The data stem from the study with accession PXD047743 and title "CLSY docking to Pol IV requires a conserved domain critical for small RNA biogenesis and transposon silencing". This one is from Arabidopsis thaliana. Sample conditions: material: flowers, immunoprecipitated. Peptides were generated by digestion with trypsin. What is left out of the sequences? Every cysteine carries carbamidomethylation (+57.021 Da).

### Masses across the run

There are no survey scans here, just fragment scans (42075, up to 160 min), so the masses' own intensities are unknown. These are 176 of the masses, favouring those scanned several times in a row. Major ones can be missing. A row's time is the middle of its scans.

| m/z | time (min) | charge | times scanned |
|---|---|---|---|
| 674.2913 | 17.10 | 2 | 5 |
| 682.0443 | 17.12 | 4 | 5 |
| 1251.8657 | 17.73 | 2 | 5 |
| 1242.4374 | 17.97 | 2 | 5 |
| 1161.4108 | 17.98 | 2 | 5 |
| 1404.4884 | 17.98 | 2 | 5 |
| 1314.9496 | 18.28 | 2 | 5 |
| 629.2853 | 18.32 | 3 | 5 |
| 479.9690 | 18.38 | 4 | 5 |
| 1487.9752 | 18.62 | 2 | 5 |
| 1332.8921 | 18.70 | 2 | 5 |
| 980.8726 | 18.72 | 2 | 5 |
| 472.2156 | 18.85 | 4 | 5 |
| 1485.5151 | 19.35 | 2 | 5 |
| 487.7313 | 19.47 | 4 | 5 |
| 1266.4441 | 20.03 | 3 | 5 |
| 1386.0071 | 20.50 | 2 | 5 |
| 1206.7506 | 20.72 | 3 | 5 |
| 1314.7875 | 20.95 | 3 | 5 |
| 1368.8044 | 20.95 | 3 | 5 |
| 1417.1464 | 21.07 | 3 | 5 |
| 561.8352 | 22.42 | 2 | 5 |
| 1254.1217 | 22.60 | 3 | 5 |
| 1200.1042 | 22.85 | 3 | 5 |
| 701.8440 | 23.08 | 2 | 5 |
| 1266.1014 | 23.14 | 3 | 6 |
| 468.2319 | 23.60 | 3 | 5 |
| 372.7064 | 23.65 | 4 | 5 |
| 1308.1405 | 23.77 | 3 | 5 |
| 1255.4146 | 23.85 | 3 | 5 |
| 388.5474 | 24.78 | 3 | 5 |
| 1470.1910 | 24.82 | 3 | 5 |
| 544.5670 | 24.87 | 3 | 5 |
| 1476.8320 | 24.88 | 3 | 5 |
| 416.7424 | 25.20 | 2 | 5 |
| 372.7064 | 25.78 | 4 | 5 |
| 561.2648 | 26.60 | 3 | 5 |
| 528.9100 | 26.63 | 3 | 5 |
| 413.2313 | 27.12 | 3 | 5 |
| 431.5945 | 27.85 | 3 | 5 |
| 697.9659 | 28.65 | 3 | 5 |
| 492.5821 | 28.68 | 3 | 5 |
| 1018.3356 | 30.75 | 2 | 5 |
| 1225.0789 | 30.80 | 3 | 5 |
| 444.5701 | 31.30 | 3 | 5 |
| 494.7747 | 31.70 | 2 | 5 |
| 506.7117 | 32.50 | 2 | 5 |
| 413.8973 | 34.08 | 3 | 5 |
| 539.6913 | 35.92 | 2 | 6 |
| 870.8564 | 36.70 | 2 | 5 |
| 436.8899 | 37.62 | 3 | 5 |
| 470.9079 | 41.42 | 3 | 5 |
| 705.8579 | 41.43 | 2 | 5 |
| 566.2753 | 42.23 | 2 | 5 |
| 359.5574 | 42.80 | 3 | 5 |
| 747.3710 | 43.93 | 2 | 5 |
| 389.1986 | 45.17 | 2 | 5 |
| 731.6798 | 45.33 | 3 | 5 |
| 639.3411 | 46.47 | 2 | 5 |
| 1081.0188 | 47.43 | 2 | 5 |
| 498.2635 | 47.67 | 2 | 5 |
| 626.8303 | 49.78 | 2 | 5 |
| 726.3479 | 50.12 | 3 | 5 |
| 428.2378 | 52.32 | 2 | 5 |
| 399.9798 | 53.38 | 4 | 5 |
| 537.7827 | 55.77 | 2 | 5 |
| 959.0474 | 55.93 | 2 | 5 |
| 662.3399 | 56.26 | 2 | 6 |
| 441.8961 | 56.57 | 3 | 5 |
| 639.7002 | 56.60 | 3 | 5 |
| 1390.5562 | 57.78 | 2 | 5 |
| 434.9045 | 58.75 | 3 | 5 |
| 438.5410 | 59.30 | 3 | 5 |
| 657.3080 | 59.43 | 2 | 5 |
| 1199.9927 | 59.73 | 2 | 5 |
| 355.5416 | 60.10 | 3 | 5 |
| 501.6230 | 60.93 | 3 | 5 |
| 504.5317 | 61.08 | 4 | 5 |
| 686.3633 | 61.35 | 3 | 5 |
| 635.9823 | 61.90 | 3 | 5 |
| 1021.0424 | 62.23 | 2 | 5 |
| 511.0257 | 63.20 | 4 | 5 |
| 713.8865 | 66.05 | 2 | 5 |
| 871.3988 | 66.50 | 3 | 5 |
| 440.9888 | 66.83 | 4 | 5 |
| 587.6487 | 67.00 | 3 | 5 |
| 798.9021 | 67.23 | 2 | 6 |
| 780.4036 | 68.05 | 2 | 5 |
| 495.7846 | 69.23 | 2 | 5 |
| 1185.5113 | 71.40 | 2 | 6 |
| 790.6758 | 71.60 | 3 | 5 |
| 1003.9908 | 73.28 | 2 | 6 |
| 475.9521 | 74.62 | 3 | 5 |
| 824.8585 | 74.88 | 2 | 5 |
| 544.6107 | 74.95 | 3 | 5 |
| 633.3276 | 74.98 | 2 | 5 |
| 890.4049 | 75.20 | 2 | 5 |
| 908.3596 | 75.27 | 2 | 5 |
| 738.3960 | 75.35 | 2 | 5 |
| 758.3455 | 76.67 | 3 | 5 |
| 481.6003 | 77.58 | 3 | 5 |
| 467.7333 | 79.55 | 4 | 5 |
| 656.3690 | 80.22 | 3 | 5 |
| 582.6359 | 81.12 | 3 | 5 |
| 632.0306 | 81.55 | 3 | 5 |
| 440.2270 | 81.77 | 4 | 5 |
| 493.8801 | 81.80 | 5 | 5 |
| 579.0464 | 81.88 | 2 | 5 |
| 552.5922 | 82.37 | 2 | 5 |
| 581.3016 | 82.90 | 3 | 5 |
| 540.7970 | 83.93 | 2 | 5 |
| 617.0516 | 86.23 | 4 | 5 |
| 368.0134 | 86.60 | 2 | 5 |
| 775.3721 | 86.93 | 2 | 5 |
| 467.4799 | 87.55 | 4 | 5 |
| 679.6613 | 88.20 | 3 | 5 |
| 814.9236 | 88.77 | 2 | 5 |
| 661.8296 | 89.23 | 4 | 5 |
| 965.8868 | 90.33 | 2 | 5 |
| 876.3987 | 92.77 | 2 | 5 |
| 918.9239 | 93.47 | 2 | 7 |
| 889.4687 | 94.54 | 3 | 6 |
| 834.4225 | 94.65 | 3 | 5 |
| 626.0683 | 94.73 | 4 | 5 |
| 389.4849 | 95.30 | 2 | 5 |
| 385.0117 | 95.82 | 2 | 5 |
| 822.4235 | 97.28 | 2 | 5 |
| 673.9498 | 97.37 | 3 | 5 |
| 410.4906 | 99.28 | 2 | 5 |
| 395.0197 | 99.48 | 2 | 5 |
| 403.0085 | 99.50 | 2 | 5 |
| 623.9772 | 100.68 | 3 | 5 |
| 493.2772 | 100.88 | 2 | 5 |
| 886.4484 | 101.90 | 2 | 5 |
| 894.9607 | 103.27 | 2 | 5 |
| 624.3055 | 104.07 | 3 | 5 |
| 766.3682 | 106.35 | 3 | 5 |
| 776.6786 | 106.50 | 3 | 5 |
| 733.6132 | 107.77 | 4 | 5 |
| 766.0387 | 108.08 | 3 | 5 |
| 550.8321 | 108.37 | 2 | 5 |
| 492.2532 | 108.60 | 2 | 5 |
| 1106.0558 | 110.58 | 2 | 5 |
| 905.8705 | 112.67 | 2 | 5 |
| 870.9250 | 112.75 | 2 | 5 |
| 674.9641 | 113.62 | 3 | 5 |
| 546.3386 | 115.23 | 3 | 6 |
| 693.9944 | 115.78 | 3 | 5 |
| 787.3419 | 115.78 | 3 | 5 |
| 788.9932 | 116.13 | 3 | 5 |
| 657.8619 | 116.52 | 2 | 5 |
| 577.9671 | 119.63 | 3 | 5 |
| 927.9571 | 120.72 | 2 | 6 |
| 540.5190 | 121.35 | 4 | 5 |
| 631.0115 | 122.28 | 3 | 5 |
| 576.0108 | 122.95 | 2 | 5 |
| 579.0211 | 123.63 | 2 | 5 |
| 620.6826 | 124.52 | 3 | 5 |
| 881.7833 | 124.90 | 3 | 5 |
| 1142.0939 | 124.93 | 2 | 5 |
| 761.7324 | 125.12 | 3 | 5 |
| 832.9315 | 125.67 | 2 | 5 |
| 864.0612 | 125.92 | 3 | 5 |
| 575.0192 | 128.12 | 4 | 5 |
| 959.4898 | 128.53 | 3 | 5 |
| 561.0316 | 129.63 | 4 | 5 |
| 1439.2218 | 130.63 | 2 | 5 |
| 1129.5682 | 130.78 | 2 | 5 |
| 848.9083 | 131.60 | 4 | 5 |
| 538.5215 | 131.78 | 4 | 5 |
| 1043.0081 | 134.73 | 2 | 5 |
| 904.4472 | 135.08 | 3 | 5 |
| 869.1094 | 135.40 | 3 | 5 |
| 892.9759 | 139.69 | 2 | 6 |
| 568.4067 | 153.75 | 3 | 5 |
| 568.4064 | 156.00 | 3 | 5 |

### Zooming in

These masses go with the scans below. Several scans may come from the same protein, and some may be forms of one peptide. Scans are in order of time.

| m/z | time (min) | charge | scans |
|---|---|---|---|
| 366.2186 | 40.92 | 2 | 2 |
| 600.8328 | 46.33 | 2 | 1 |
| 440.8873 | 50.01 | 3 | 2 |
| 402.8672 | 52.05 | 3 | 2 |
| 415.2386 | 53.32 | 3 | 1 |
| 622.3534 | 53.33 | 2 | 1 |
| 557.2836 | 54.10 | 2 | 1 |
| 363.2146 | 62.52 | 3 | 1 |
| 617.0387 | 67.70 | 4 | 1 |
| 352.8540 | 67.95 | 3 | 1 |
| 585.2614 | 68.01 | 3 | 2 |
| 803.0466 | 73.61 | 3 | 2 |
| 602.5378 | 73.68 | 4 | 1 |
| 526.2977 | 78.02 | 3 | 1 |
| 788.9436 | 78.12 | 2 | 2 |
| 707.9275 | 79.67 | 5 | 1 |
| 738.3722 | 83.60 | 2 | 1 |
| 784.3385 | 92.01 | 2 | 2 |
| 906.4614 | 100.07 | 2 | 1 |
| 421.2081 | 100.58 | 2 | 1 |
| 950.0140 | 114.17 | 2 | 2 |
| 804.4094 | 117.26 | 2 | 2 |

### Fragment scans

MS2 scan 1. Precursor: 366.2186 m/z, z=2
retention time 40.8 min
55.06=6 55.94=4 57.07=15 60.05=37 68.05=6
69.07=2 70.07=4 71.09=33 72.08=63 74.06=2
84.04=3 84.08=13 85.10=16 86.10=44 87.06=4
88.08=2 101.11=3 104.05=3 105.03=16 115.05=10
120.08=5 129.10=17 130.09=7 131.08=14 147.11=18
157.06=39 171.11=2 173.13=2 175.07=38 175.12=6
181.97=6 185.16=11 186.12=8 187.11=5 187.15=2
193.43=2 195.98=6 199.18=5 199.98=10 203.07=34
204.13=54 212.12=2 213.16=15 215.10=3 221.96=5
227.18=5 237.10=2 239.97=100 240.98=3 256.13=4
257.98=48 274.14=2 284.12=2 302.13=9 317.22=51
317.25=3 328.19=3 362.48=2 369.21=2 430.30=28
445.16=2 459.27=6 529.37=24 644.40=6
Ranked matches:
#1 SDVILGK, almost certain, 99%
Assigned peaks: Imm-V = 72.08 | y2 = 204.13 | y3 = 317.22 | Imm-L/I = 86.10 | a2 = 175.07 | a1 = 60.05 | b2 = 203.07 | y4 = 430.30 | y5 = 529.37 | y1 = 147.11 | y1-H2O = 129.10 | int. VI = 213.16 | Imm-K-NH3 = 84.08 | int. VI-CO = 185.16 | b3 = 302.13 | y2-H2O = 186.12 | y1-NH3 = 130.09 | y6 = 644.40 | int. IL = 227.18 | y2-NH3 = 187.11 | int. IL-CO = 199.18 | int. DVI = 328.19 | int. DV = 215.10 | Imm-K = 101.11 | a3 = 274.14 | int. LG = 171.11 | b3-H2O = 284.12

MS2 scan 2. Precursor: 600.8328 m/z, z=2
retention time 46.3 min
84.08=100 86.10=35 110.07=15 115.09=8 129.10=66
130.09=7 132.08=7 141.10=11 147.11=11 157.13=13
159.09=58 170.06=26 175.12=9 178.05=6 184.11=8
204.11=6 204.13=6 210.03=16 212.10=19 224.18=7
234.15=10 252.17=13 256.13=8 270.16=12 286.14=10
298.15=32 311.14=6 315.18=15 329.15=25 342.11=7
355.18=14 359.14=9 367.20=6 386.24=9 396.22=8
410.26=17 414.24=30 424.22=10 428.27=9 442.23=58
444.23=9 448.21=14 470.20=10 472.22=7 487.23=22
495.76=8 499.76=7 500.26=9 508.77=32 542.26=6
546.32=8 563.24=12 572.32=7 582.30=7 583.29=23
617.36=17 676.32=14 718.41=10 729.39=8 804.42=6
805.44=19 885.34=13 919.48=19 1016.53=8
Ranked matches:
#1 LAPNSTAALQSK, almost certain, 99%
Assigned peaks: Imm-K-NH3 = 84.08 | y1-H2O = 129.10 | Imm-L/I = 86.10 | y10^2 = 508.77 | y8 = 805.44 | y9 = 919.48 | y6 = 617.36 | a2 = 157.13 | y1 = 147.11 | y2 = 234.15 | y7 = 718.41 | y10-NH3^2 = 500.26 | y10 = 1016.53 | b4 = 396.22 | y5 = 546.32 | y10-H2O^2 = 499.76 | y1-NH3 = 130.09 | int. PNSTAA = 542.26

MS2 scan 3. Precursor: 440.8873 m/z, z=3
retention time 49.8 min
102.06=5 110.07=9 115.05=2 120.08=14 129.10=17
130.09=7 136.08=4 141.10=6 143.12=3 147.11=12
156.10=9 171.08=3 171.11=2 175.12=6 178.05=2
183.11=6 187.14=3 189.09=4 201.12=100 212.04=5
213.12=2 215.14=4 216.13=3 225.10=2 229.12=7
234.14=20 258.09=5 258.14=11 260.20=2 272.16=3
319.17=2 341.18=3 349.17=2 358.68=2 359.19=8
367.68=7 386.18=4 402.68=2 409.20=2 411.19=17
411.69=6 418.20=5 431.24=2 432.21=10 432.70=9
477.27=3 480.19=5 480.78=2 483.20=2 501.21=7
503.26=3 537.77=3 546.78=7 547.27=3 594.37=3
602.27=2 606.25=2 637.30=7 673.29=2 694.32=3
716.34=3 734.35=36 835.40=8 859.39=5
Ranked matches:
#1 DISGLTPCKDSK, almost certain, 99%
Assigned peaks: a2 = 201.12 | y6 = 734.35 | y2 = 234.14 | y1-H2O = 129.10 | y1 = 147.11 | int. ISG = 258.14 | y7 = 835.40 | int. SGLT = 359.19 | int. PCKD = 501.21 | y1-NH3 = 130.09 | y6^2 = 367.68 | y10^2 = 546.78 | y5 = 637.30 | b2 = 229.12 | y7^2 = 418.20 | int. PC = 258.09 | int. PCK = 386.18 | int. LT = 215.14 | y2-H2O = 216.13 | y6-H2O = 716.34 | y9^2 = 503.26 | y10-H2O^2 = 537.77 | int. GL-CO = 143.12 | int. LT-CO = 187.14 | y4 = 477.27 | int. GLT = 272.16 | int. GL = 171.11 | y3 = 349.17 | y7-H2O^2 = 409.20 | y6-H2O^2 = 358.68

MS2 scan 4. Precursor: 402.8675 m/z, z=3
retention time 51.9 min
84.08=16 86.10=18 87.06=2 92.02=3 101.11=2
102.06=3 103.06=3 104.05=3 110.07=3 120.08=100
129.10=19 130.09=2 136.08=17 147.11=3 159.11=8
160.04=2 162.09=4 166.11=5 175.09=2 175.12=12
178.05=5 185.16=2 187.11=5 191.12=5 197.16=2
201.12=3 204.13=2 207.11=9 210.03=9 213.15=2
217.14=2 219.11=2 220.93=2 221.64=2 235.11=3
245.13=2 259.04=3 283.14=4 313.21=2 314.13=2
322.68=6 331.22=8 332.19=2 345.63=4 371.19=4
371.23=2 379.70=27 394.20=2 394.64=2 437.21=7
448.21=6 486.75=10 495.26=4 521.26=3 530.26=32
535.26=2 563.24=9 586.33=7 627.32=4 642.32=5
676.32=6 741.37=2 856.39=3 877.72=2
Ranked matches:
#1 FSVDNPTDRR, almost certain, 99%
Assigned peaks: Imm-F = 120.08 | y9^2 = 530.26 | y6^2 = 379.70 | y1 = 175.12 | y8^2 = 486.75 | a2 = 207.11 | y2 = 331.22 | int. SV-CO = 159.11 | y7^2 = 437.21 | y5^2 = 322.68 | int. SV = 187.11 | y2^2 = 166.11 | y6-NH3^2 = 371.19 | y5-NH3 = 627.32 | y7-NH3 = 856.39 | y9-H2O^2 = 521.26 | b2 = 235.11 | int. PTD = 314.13 | y6-NH3 = 741.37 | y2-H2O = 313.21 | Imm-N = 87.06

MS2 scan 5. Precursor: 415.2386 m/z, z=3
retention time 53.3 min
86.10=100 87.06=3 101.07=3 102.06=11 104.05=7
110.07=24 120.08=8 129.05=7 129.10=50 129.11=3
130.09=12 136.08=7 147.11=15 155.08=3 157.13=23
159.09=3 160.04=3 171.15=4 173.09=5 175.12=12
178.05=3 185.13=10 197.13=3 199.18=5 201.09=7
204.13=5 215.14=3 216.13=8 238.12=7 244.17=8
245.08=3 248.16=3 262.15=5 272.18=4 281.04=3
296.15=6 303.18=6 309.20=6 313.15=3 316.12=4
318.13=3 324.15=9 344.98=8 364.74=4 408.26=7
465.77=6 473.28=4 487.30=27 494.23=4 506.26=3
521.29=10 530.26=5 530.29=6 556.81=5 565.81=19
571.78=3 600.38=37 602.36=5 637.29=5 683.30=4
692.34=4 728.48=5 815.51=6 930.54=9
Ranked matches:
#1 LAEDSKLALQR, almost certain, 99%
Assigned peaks: Imm-L/I = 86.10 | y5 = 600.38 | y4 = 487.30 | a2 = 157.13 | y10^2 = 565.81 | y1 = 175.12 | Imm-E = 102.06 | y9-H2O^2 = 521.29 | b2 = 185.13 | y8 = 930.54 | int. SK = 216.13 | y7^2 = 408.26 | int. AE = 201.09 | y8^2 = 465.77 | y9^2 = 530.29 | y7 = 815.51 | y2 = 303.18 | y10-H2O^2 = 556.81 | int. AE-CO = 173.09 | y6 = 728.48 | y6^2 = 364.74 | int. AED = 316.12 | int. ED = 245.08 | Imm-Q = 101.07 | Imm-R = 129.11

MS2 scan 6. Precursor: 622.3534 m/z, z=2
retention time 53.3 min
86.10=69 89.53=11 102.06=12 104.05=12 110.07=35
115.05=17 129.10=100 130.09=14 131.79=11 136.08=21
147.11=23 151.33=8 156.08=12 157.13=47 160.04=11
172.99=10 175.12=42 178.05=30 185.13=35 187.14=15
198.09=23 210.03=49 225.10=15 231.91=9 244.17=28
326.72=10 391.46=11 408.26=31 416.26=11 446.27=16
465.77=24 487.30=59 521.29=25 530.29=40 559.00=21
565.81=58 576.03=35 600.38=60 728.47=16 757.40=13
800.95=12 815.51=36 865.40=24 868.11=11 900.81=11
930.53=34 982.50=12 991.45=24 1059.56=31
The same neutral mass as scan 5, in a different charge state and at about the same time. Recurring here: that scan's y5, y6, y7, y7^2, y8, y8^2, y9^2 and y10^2.
Ranked matches:
#1 LAEDSKLALQR, almost certain, 99%
Assigned peaks: Imm-L/I = 86.10 | y5 = 600.38 | y4 = 487.30 | y10^2 = 565.81 | a2 = 157.13 | y1 = 175.12 | y9^2 = 530.29 | y7 = 815.51 | b2 = 185.13 | y8 = 930.53 | y7^2 = 408.26 | y9 = 1059.56 | y9-H2O^2 = 521.29 | y8^2 = 465.77 | y6 = 728.47 | b7 = 757.40 | Imm-E = 102.06 | y3 = 416.26

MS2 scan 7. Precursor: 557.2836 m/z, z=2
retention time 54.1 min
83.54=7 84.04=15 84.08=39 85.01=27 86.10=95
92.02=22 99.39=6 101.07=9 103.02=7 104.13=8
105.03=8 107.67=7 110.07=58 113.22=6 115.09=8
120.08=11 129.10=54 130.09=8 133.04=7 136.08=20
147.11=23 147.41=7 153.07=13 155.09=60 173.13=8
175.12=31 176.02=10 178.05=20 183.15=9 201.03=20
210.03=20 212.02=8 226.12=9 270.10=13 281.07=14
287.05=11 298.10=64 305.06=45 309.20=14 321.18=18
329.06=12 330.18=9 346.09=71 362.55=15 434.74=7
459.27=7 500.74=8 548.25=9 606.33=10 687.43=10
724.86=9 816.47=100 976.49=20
Ranked matches:
#1 HCPIFAVNR, almost certain, 98%
Assigned peaks: y7 = 816.47 | Imm-L/I = 86.10 | b2 = 298.10 | Imm-H = 110.07 | y1 = 175.12 | y8 = 976.49 | a2 = 270.10 | Imm-F = 120.08 | y5 = 606.33 | y4 = 459.27 | Imm-C(cam) = 133.04

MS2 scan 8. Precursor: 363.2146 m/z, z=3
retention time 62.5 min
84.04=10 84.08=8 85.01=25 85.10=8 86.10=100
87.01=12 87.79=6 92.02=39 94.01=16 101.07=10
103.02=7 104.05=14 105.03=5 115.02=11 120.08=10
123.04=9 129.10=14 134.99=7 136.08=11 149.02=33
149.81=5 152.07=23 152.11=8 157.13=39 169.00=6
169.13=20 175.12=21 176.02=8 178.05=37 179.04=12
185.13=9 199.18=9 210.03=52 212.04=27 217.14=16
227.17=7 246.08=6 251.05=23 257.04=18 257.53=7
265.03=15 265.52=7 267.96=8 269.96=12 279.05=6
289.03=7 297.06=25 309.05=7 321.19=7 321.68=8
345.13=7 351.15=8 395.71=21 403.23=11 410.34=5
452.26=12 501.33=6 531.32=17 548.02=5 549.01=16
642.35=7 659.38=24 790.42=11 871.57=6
Ranked matches:
#1 ALLMQKLDR, almost certain, 99%
Assigned peaks: Imm-L/I = 86.10 | a2 = 157.13 | y5 = 659.38 | y1 = 175.12 | y6^2 = 395.71 | y4 = 531.32 | Imm-M = 104.05 | y7^2 = 452.26 | y3 = 403.23 | y6 = 790.42 | Imm-Q-NH3 = 84.04 | Imm-Q = 101.07 | b2 = 185.13 | Imm-K-NH3 = 84.08 | y5-NH3^2 = 321.68 | y5-H2O^2 = 321.19 | y5-NH3 = 642.35

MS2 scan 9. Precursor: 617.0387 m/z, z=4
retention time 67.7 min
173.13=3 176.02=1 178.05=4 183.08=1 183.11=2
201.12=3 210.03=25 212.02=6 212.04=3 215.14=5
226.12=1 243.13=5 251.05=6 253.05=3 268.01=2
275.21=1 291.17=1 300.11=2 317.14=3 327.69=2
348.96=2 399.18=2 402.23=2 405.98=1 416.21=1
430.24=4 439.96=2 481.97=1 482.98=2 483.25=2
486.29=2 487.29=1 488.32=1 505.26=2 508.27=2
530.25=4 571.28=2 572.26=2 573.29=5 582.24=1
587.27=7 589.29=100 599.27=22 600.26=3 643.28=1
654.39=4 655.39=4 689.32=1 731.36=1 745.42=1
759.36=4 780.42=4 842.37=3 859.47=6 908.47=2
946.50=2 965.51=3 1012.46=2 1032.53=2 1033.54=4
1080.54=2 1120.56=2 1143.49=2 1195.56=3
Ranked matches:
#1 LEAQGGRGGEEWDDGGAYENVKK, highly likely, 90%
Assigned peaks: y11-H2O^2 = 589.29 | a2 = 215.14 | b2 = 243.13 | y6 = 780.42 | y9 = 965.51 | y11 = 1195.56 | y9^2 = 483.25 | y10 = 1080.54 | y19^2 = 1012.46 | y8 = 908.47 | y4 = 488.32 | y2 = 275.21

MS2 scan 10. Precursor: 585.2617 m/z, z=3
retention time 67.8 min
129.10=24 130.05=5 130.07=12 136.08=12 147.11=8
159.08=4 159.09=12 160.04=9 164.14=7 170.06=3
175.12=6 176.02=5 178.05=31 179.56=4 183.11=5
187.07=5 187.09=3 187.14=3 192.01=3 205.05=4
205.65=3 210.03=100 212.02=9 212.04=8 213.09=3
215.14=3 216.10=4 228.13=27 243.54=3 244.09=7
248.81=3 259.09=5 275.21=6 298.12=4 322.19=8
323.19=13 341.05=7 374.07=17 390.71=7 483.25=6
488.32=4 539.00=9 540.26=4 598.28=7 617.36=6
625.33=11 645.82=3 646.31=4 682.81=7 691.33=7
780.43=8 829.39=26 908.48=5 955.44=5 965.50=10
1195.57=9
Relative to scan 9, this peptide measures about 711.36 Da lighter. Recurring here: that scan's y2, y4, y6, y8, y9, y9^2 and y11.
Ranked matches:
#1 GGEEWDDGGAYENVKK, almost certain, 99%
Assigned peaks: y1-H2O = 129.10 | Imm-Y = 136.08 | Imm-W = 159.09 | y9 = 965.50 | y11 = 1195.57 | y1 = 147.11 | y6 = 780.43 | y12-NH3^2 = 682.81 | y12^2 = 691.33 | y11^2 = 598.28 | b3 = 244.09 | y6^2 = 390.71 | y2 = 275.21 | y5 = 617.36 | y9^2 = 483.25 | y8 = 908.48 | a3 = 216.10 | y4 = 488.32

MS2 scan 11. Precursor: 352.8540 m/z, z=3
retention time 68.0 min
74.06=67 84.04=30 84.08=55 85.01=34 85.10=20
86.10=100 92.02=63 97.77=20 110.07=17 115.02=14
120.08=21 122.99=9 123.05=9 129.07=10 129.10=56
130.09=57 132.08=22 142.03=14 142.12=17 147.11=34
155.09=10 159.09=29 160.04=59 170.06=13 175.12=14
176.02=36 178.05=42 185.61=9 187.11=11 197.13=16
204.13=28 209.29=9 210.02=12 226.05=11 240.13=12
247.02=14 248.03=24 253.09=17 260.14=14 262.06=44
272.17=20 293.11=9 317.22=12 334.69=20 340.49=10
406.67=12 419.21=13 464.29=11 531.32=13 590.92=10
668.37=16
Ranked matches:
#1 TTWHDVIGK, almost certain, 98%
Assigned peaks: Imm-L/I = 86.10 | y1^2 = 74.06 | y1-NH3 = 130.09 | y1-H2O = 129.10 | Imm-K-NH3 = 84.08 | y1 = 147.11 | Imm-W = 159.09 | y2 = 204.13 | y6^2 = 334.69 | Imm-H = 110.07 | y6 = 668.37 | y7-NH3^2 = 419.21 | y5 = 531.32 | y3 = 317.22 | y2-NH3 = 187.11

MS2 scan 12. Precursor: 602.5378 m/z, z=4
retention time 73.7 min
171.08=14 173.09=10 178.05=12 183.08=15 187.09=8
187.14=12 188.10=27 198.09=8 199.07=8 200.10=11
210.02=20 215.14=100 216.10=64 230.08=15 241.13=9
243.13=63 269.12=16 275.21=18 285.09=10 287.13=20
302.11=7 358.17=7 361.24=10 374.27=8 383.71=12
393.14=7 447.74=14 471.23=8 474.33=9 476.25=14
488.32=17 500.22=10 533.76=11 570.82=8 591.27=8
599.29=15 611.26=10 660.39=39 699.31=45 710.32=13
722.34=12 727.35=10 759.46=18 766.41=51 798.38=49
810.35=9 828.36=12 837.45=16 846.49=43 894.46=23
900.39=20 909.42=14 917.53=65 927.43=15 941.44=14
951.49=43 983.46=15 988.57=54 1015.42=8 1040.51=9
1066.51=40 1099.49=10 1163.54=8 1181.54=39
Ranked matches:
#1 LEAQGGRGGDVWDDGGAYDNVKK, almost certain, 99%
Assigned peaks: a2 = 215.14 | b2 = 243.13 | y6 = 766.41 | y9 = 951.49 | y10 = 1066.51 | y11 = 1181.54 | y8 = 894.46 | y2 = 275.21 | y4 = 488.32 | y7 = 837.45 | y19^2 = 983.46 | int. DN = 230.08 | b10 = 941.44 | y9^2 = 476.25 | y8^2 = 447.74 | y21^3 = 722.34 | y6^2 = 383.71 | y10^2 = 533.76 | int. AQ = 200.10 | b11 = 1040.51 | y3 = 374.27 | b10^2 = 471.23 | y11-H2O = 1163.54 | y11^2 = 591.27 | int. WD = 302.11 | int. YDN = 393.14
Probably co-isolated: NTAASVGEITLK [z=2] - b2 = 216.10 | b3 = 287.13 | b4 = 358.17 | y3 = 361.24 | y4 = 474.33 | y6 = 660.39 | y7 = 759.46 | y8 = 846.49 | y9 = 917.53 | y10 = 988.57

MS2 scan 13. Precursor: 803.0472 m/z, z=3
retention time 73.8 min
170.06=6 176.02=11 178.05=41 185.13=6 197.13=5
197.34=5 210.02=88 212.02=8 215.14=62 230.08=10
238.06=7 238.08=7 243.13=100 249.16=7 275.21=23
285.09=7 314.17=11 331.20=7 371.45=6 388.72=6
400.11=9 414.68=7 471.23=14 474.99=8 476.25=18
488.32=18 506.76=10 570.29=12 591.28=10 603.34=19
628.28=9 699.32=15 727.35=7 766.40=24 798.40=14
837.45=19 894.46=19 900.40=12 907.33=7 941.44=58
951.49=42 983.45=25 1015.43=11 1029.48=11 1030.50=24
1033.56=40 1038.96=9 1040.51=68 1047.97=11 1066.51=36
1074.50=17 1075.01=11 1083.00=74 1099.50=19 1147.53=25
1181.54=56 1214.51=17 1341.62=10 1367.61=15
The same neutral mass as scan 12, at another charge and at about the same time. Recurring here: that scan's y7, y8, y9, y9^2, y10, y11, y11^2 and y19^2.
Ranked matches:
#1 LEAQGGRGGDVWDDGGAYDNVKK, almost certain, 99%
Assigned peaks: b2 = 243.13 | y21^2 = 1083.00 | b11 = 1040.51 | a2 = 215.14 | b10 = 941.44 | y11 = 1181.54 | y9 = 951.49 | y10 = 1066.51 | y22^2 = 1147.53 | y19^2 = 983.45 | y6 = 766.40 | y2 = 275.21 | y5 = 603.34 | y7 = 837.45 | y8 = 894.46 | y4 = 488.32 | y9^2 = 476.25 | y21-NH3^2 = 1074.50 | y12 = 1367.61 | b10^2 = 471.23 | b3 = 314.17 | int. DN = 230.08 | b13 = 1341.62 | y11^2 = 591.28 | y20-NH3^2 = 1038.96

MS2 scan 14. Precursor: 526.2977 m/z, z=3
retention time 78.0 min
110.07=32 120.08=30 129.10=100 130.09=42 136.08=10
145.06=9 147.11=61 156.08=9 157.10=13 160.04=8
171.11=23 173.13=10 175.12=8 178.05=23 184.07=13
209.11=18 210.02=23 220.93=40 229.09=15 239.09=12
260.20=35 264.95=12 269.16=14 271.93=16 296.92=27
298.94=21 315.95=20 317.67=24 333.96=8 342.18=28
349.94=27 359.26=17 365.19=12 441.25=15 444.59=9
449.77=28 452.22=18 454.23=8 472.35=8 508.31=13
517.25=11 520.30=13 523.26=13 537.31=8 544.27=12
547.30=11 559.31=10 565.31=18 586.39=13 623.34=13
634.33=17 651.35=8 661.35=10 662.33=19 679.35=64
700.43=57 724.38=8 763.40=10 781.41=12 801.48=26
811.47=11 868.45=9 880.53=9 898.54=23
Ranked matches:
#1 GVAHSLNPTNNLVLK, almost certain, 99%
Assigned peaks: a2 = 129.10 | b7 = 679.35 | y1 = 147.11 | y6 = 700.43 | y1-NH3 = 130.09 | y2 = 260.20 | Imm-H = 110.07 | y8^2 = 449.77 | int. NNL = 342.18 | y7 = 801.48 | y8 = 898.54 | int. VA = 171.11 | b7-NH3 = 662.33 | int. AH = 209.11 | b6 = 565.31 | b5 = 452.22 | y3 = 359.26 | int. NNLV = 441.25 | int. NN = 229.09 | y5 = 586.39 | parent-H2O^3 = 520.30 | b2 = 157.10 | b4 = 365.19 | b11-H2O^2 = 544.27 | b6-H2O = 547.30 | b7-H2O = 661.35 | y8-H2O = 880.53 | a7 = 651.35 | a6 = 537.31 | y4 = 472.35

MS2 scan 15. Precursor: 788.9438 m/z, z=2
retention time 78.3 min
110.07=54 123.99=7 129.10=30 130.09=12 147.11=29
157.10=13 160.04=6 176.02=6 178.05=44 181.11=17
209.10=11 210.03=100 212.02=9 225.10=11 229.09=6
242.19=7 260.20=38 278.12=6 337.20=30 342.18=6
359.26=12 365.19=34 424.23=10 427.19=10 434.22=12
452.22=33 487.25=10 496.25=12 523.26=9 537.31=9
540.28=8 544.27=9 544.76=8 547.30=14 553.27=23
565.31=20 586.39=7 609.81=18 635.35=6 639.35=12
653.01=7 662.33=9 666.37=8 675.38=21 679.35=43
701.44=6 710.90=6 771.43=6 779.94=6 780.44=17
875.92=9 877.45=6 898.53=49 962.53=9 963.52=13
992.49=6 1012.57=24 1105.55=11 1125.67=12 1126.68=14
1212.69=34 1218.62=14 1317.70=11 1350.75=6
Same neutral mass as scan 14, in a different charge state and at about the same time. The peaks in common include that scan's b5, b6, b7, y1, y2, y3, y5 and y8.
Ranked matches:
#1 GVAHSLNPTNNLVLK, almost certain, 99%
Assigned peaks: Imm-H = 110.07 | y8 = 898.53 | b7 = 679.35 | y2 = 260.20 | y11 = 1212.69 | b4 = 365.19 | b5 = 452.22 | a4 = 337.20 | a2 = 129.10 | y1 = 147.11 | y9 = 1012.57 | b11^2 = 553.27 | y12^2 = 675.38 | b6 = 565.31 | b12^2 = 609.81 | int. AH-CO = 181.11 | b12 = 1218.62 | y10 M+1 = 1126.68 | b6-H2O = 547.30 | b2 = 157.10 | y1-NH3 = 130.09 | y3 = 359.26 | y10 = 1125.67 | b10^2 = 496.25 | b5-H2O = 434.22 | int. PTNNLV = 639.35 | b13 = 1317.70 | b11 = 1105.55 | int. AH = 209.10 | int. HS = 225.10 | b10-H2O^2 = 487.25 | int. NPTN = 427.19 | a5 = 424.23 | a6 = 537.31 | b11-H2O^2 = 544.27 | b11-NH3^2 = 544.76 | y12-H2O^2 = 666.37 | int. PTNNL = 540.28 | y2-H2O = 242.19 | y5 = 586.39 | b9 = 877.45 | int. NNL = 342.18 | int. NN = 229.09 | parent-H2O^2 = 779.94 | y13^2 = 710.90

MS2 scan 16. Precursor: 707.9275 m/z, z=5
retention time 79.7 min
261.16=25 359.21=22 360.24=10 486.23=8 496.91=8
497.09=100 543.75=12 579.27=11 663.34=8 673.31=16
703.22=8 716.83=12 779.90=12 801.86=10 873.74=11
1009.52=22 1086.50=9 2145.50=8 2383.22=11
Ranked matches:
#1 FLAPMVEEQTQQKIDNDDSSTADGNHTSDKGR via the M+1 peak, highly likely, 85%
Assigned peaks: b2 = 261.16 | y13^2 = 673.31 | y10^2 = 543.75 | y14^2 = 716.83 | y11^2 = 579.27 | y3 = 360.24 | y10 = 1086.50 | y9^2 = 486.23 | y6 = 663.34

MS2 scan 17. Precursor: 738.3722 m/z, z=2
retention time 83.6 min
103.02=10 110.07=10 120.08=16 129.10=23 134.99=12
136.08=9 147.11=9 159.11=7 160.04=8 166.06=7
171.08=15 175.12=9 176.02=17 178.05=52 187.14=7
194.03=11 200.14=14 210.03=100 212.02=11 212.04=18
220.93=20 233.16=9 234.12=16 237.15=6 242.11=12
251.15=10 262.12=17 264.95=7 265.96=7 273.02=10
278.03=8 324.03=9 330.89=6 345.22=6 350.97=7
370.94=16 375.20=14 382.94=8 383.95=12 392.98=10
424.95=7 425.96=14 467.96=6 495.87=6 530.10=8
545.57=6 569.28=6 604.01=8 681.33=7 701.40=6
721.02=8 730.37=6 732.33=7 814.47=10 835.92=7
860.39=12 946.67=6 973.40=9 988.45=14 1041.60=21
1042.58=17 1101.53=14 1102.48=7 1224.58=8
Ranked matches:
#1 NFLLQQYAGHER, almost certain, 99%
Assigned peaks: b2 = 262.12 | a2 = 234.12 | Imm-F = 120.08 | y8 = 988.45 | y9 = 1101.53 | b3 = 375.20 | y7 = 860.39 | Imm-H = 110.07 | Imm-Y = 136.08 | y1 = 175.12 | y6 = 732.33 | y5 = 569.28

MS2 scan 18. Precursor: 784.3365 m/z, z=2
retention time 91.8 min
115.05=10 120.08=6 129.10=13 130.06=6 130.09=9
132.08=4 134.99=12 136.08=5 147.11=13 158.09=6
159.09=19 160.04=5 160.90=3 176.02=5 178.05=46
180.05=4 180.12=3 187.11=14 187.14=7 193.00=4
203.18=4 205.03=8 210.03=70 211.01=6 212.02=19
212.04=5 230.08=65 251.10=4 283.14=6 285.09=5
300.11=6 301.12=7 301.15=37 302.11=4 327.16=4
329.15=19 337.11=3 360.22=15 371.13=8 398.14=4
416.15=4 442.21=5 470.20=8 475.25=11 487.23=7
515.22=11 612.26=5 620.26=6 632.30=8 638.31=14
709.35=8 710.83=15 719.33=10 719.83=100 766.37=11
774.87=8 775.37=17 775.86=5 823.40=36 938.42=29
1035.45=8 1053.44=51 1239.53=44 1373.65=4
Ranked matches:
#1 GGDVWDDGGAYDNVK, almost certain, 99%
Assigned peaks: b3 = 230.08 | y10 = 1053.44 | y11 = 1239.53 | a4 = 301.15 | y8 = 823.40 | y9 = 938.42 | b4 = 329.15 | Imm-W = 159.09 | y3 = 360.22 | y5 = 638.31 | y1-H2O = 129.10 | y1 = 147.11 | b5 = 515.22 | y4 = 475.25 | y7 = 766.37 | b2 = 115.05 | y1-NH3 = 130.09 | y6 = 709.35 | a5 = 487.23 | y11^2 = 620.26 | Imm-Y = 136.08

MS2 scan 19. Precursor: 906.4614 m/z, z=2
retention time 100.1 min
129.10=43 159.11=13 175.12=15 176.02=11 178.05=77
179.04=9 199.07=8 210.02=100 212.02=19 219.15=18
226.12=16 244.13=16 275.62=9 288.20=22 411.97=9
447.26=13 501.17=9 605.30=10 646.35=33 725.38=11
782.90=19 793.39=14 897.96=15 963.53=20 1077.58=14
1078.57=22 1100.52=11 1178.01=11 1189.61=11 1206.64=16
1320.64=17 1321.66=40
Ranked matches:
#1 KTFNDEIVSLSSCRR, more likely than not, 75%
Assigned peaks: b12 = 1321.66 | y10 = 1206.64 | y1 = 175.12 | parent-NH3^2 = 897.96 | y9 = 1077.58 | y10-NH3 = 1189.61

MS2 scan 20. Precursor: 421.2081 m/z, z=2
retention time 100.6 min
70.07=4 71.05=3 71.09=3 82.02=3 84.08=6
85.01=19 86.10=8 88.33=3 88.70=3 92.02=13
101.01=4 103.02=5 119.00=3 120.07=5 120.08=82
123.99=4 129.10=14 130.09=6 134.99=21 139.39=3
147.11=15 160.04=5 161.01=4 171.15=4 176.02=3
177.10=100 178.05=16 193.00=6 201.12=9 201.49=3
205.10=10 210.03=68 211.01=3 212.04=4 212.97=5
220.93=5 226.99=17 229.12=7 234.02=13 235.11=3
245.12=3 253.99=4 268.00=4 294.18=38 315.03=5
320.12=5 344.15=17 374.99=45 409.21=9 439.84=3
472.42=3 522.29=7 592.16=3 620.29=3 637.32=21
Ranked matches:
#1 GFDLDFK, almost certain, 98%
Assigned peaks: a2 = 177.10 | Imm-F = 120.08 | y2 = 294.18 | y5 = 637.32 | int. DLD = 344.15 | y1 = 147.11 | y1-H2O = 129.10 | b2 = 205.10 | y3 = 409.21 | int. DL-CO = 201.12 | Imm-L/I = 86.10 | int. DL = 229.12 | y4 = 522.29 | y1-NH3 = 130.09 | Imm-K-NH3 = 84.08 | b3 = 320.12 | y5-NH3 = 620.29

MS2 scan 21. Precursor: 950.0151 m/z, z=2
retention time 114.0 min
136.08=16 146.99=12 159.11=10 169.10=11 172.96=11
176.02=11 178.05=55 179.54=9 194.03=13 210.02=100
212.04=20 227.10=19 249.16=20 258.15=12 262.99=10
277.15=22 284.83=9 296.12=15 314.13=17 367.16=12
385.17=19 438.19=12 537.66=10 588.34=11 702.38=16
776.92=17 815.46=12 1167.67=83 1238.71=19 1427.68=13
Ranked matches:
#1 LYAPESAPALALNAQIEK, highly likely, 90%
Assigned peaks: y11 = 1167.67 | b2 = 277.15 | a2 = 249.16 | int. APES = 385.17 | y12 = 1238.71 | int. PES = 314.13 | Imm-Y = 136.08 | y6 = 702.38 | int. PES-H2O = 296.12 | y2-H2O = 258.15 | y7 = 815.46 | y5 = 588.34

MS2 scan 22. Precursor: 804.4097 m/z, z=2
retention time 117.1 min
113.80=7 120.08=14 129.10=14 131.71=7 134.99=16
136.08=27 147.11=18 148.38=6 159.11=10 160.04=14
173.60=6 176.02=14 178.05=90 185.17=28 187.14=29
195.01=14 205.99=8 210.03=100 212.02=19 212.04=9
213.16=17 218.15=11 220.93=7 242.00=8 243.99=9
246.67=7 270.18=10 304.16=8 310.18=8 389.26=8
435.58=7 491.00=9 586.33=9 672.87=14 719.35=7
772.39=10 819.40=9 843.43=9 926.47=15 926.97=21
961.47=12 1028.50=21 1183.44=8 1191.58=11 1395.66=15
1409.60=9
Ranked matches:
#1 IVGFYGQAGEYLYK, almost certain, 99%
Assigned peaks: a2 = 185.17 | Imm-Y = 136.08 | y9 = 1028.50 | y1 = 147.11 | b2 = 213.16 | y12 = 1395.66 | y1-H2O = 129.10 | Imm-F = 120.08 | y10 = 1191.58 | b3 = 270.18 | y6 = 772.39 | b8-NH3 = 819.40 | y7 = 843.43 | y4 = 586.33 | y2 = 310.18

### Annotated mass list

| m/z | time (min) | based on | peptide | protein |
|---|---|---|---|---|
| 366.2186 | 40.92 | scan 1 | SDVILGK | OST48 |
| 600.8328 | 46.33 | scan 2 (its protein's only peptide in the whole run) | LAPNSTAALQSK | PIN3 (rests on one peptide) |
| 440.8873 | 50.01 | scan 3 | DISGLTPCKDSK | PSAF |
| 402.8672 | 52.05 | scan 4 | FSVDNPTDRR | OST48 |
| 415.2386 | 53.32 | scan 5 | LAEDSKLALQR | OST48 |
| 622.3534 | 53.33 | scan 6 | LAEDSKLALQR | OST48 |
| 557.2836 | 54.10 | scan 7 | HCPIFAVNR | Uncharacterized protein (A0A5S9XJW3) |
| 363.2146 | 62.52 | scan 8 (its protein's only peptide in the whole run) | ALLMQKLDR | Splicing factor, CC1-like protein (F4ILE1) (rests on one peptide) |
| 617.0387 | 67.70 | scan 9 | LEAQGGRGGEEWDDGGAYENVKK | JAL35 |
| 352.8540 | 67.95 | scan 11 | TTWHDVIGK | Uncharacterized protein (A0A5S9XJW3) |
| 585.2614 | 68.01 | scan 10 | GGEEWDDGGAYENVKK | JAL35 |
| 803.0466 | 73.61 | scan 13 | LEAQGGRGGDVWDDGGAYDNVKK | JAL35 |
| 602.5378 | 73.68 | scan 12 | LEAQGGRGGDVWDDGGAYDNVKK | JAL35 |
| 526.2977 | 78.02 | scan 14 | GVAHSLNPTNNLVLK | OST48 |
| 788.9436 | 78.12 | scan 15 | GVAHSLNPTNNLVLK | OST48 |
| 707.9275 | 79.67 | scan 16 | FLAPMVEEQTQQKIDNDDSSTADGNHTSDKGR via the M+1 peak | MEBL |
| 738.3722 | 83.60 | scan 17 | NFLLQQYAGHER | CPP1 |
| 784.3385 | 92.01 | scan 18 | GGDVWDDGGAYDNVK | JAL35 |
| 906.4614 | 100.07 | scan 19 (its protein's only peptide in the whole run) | KTFNDEIVSLSSCRR (uncertain) | hypothetical protein (A0A7G2FDZ2), if the peptide is right (rests on one peptide) |
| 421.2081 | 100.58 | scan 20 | GFDLDFK | OST48 |
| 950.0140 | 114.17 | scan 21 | LYAPESAPALALNAQIEK | PSAF |
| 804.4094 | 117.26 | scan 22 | IVGFYGQAGEYLYK | JAL35 |

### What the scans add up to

- Scans 1, 4, 5, 6, 14, 15 and 20: 5 peptides of Dolichyl-diphosphooligosaccharide--protein glycosyltransferase 48 kDa subunit (OST48, Q944K2). These scans cover residues 23-32, 57-74, 169-175 and 186-200 of its 437 residues.
- Scans 3 and 21: 2 peptides of Photosystem I reaction center subunit III, chloroplastic (PSAF, Q9SHE8). These scans cover residues 68-79 and 98-115 of its 221 residues.
- Scans 7 and 11: 2 peptides of Uncharacterized protein (C24_LOCUS15404, A0A5S9XJW3). These scans cover residues 53-70 of its 230 residues.
- Scans 9, 10, 12, 13, 18 and 22: 5 peptides of Jacalin-related lectin 35 (JAL35, O04309). These scans cover residues 5-27, 159-181 and 428-441 of its 451 residues.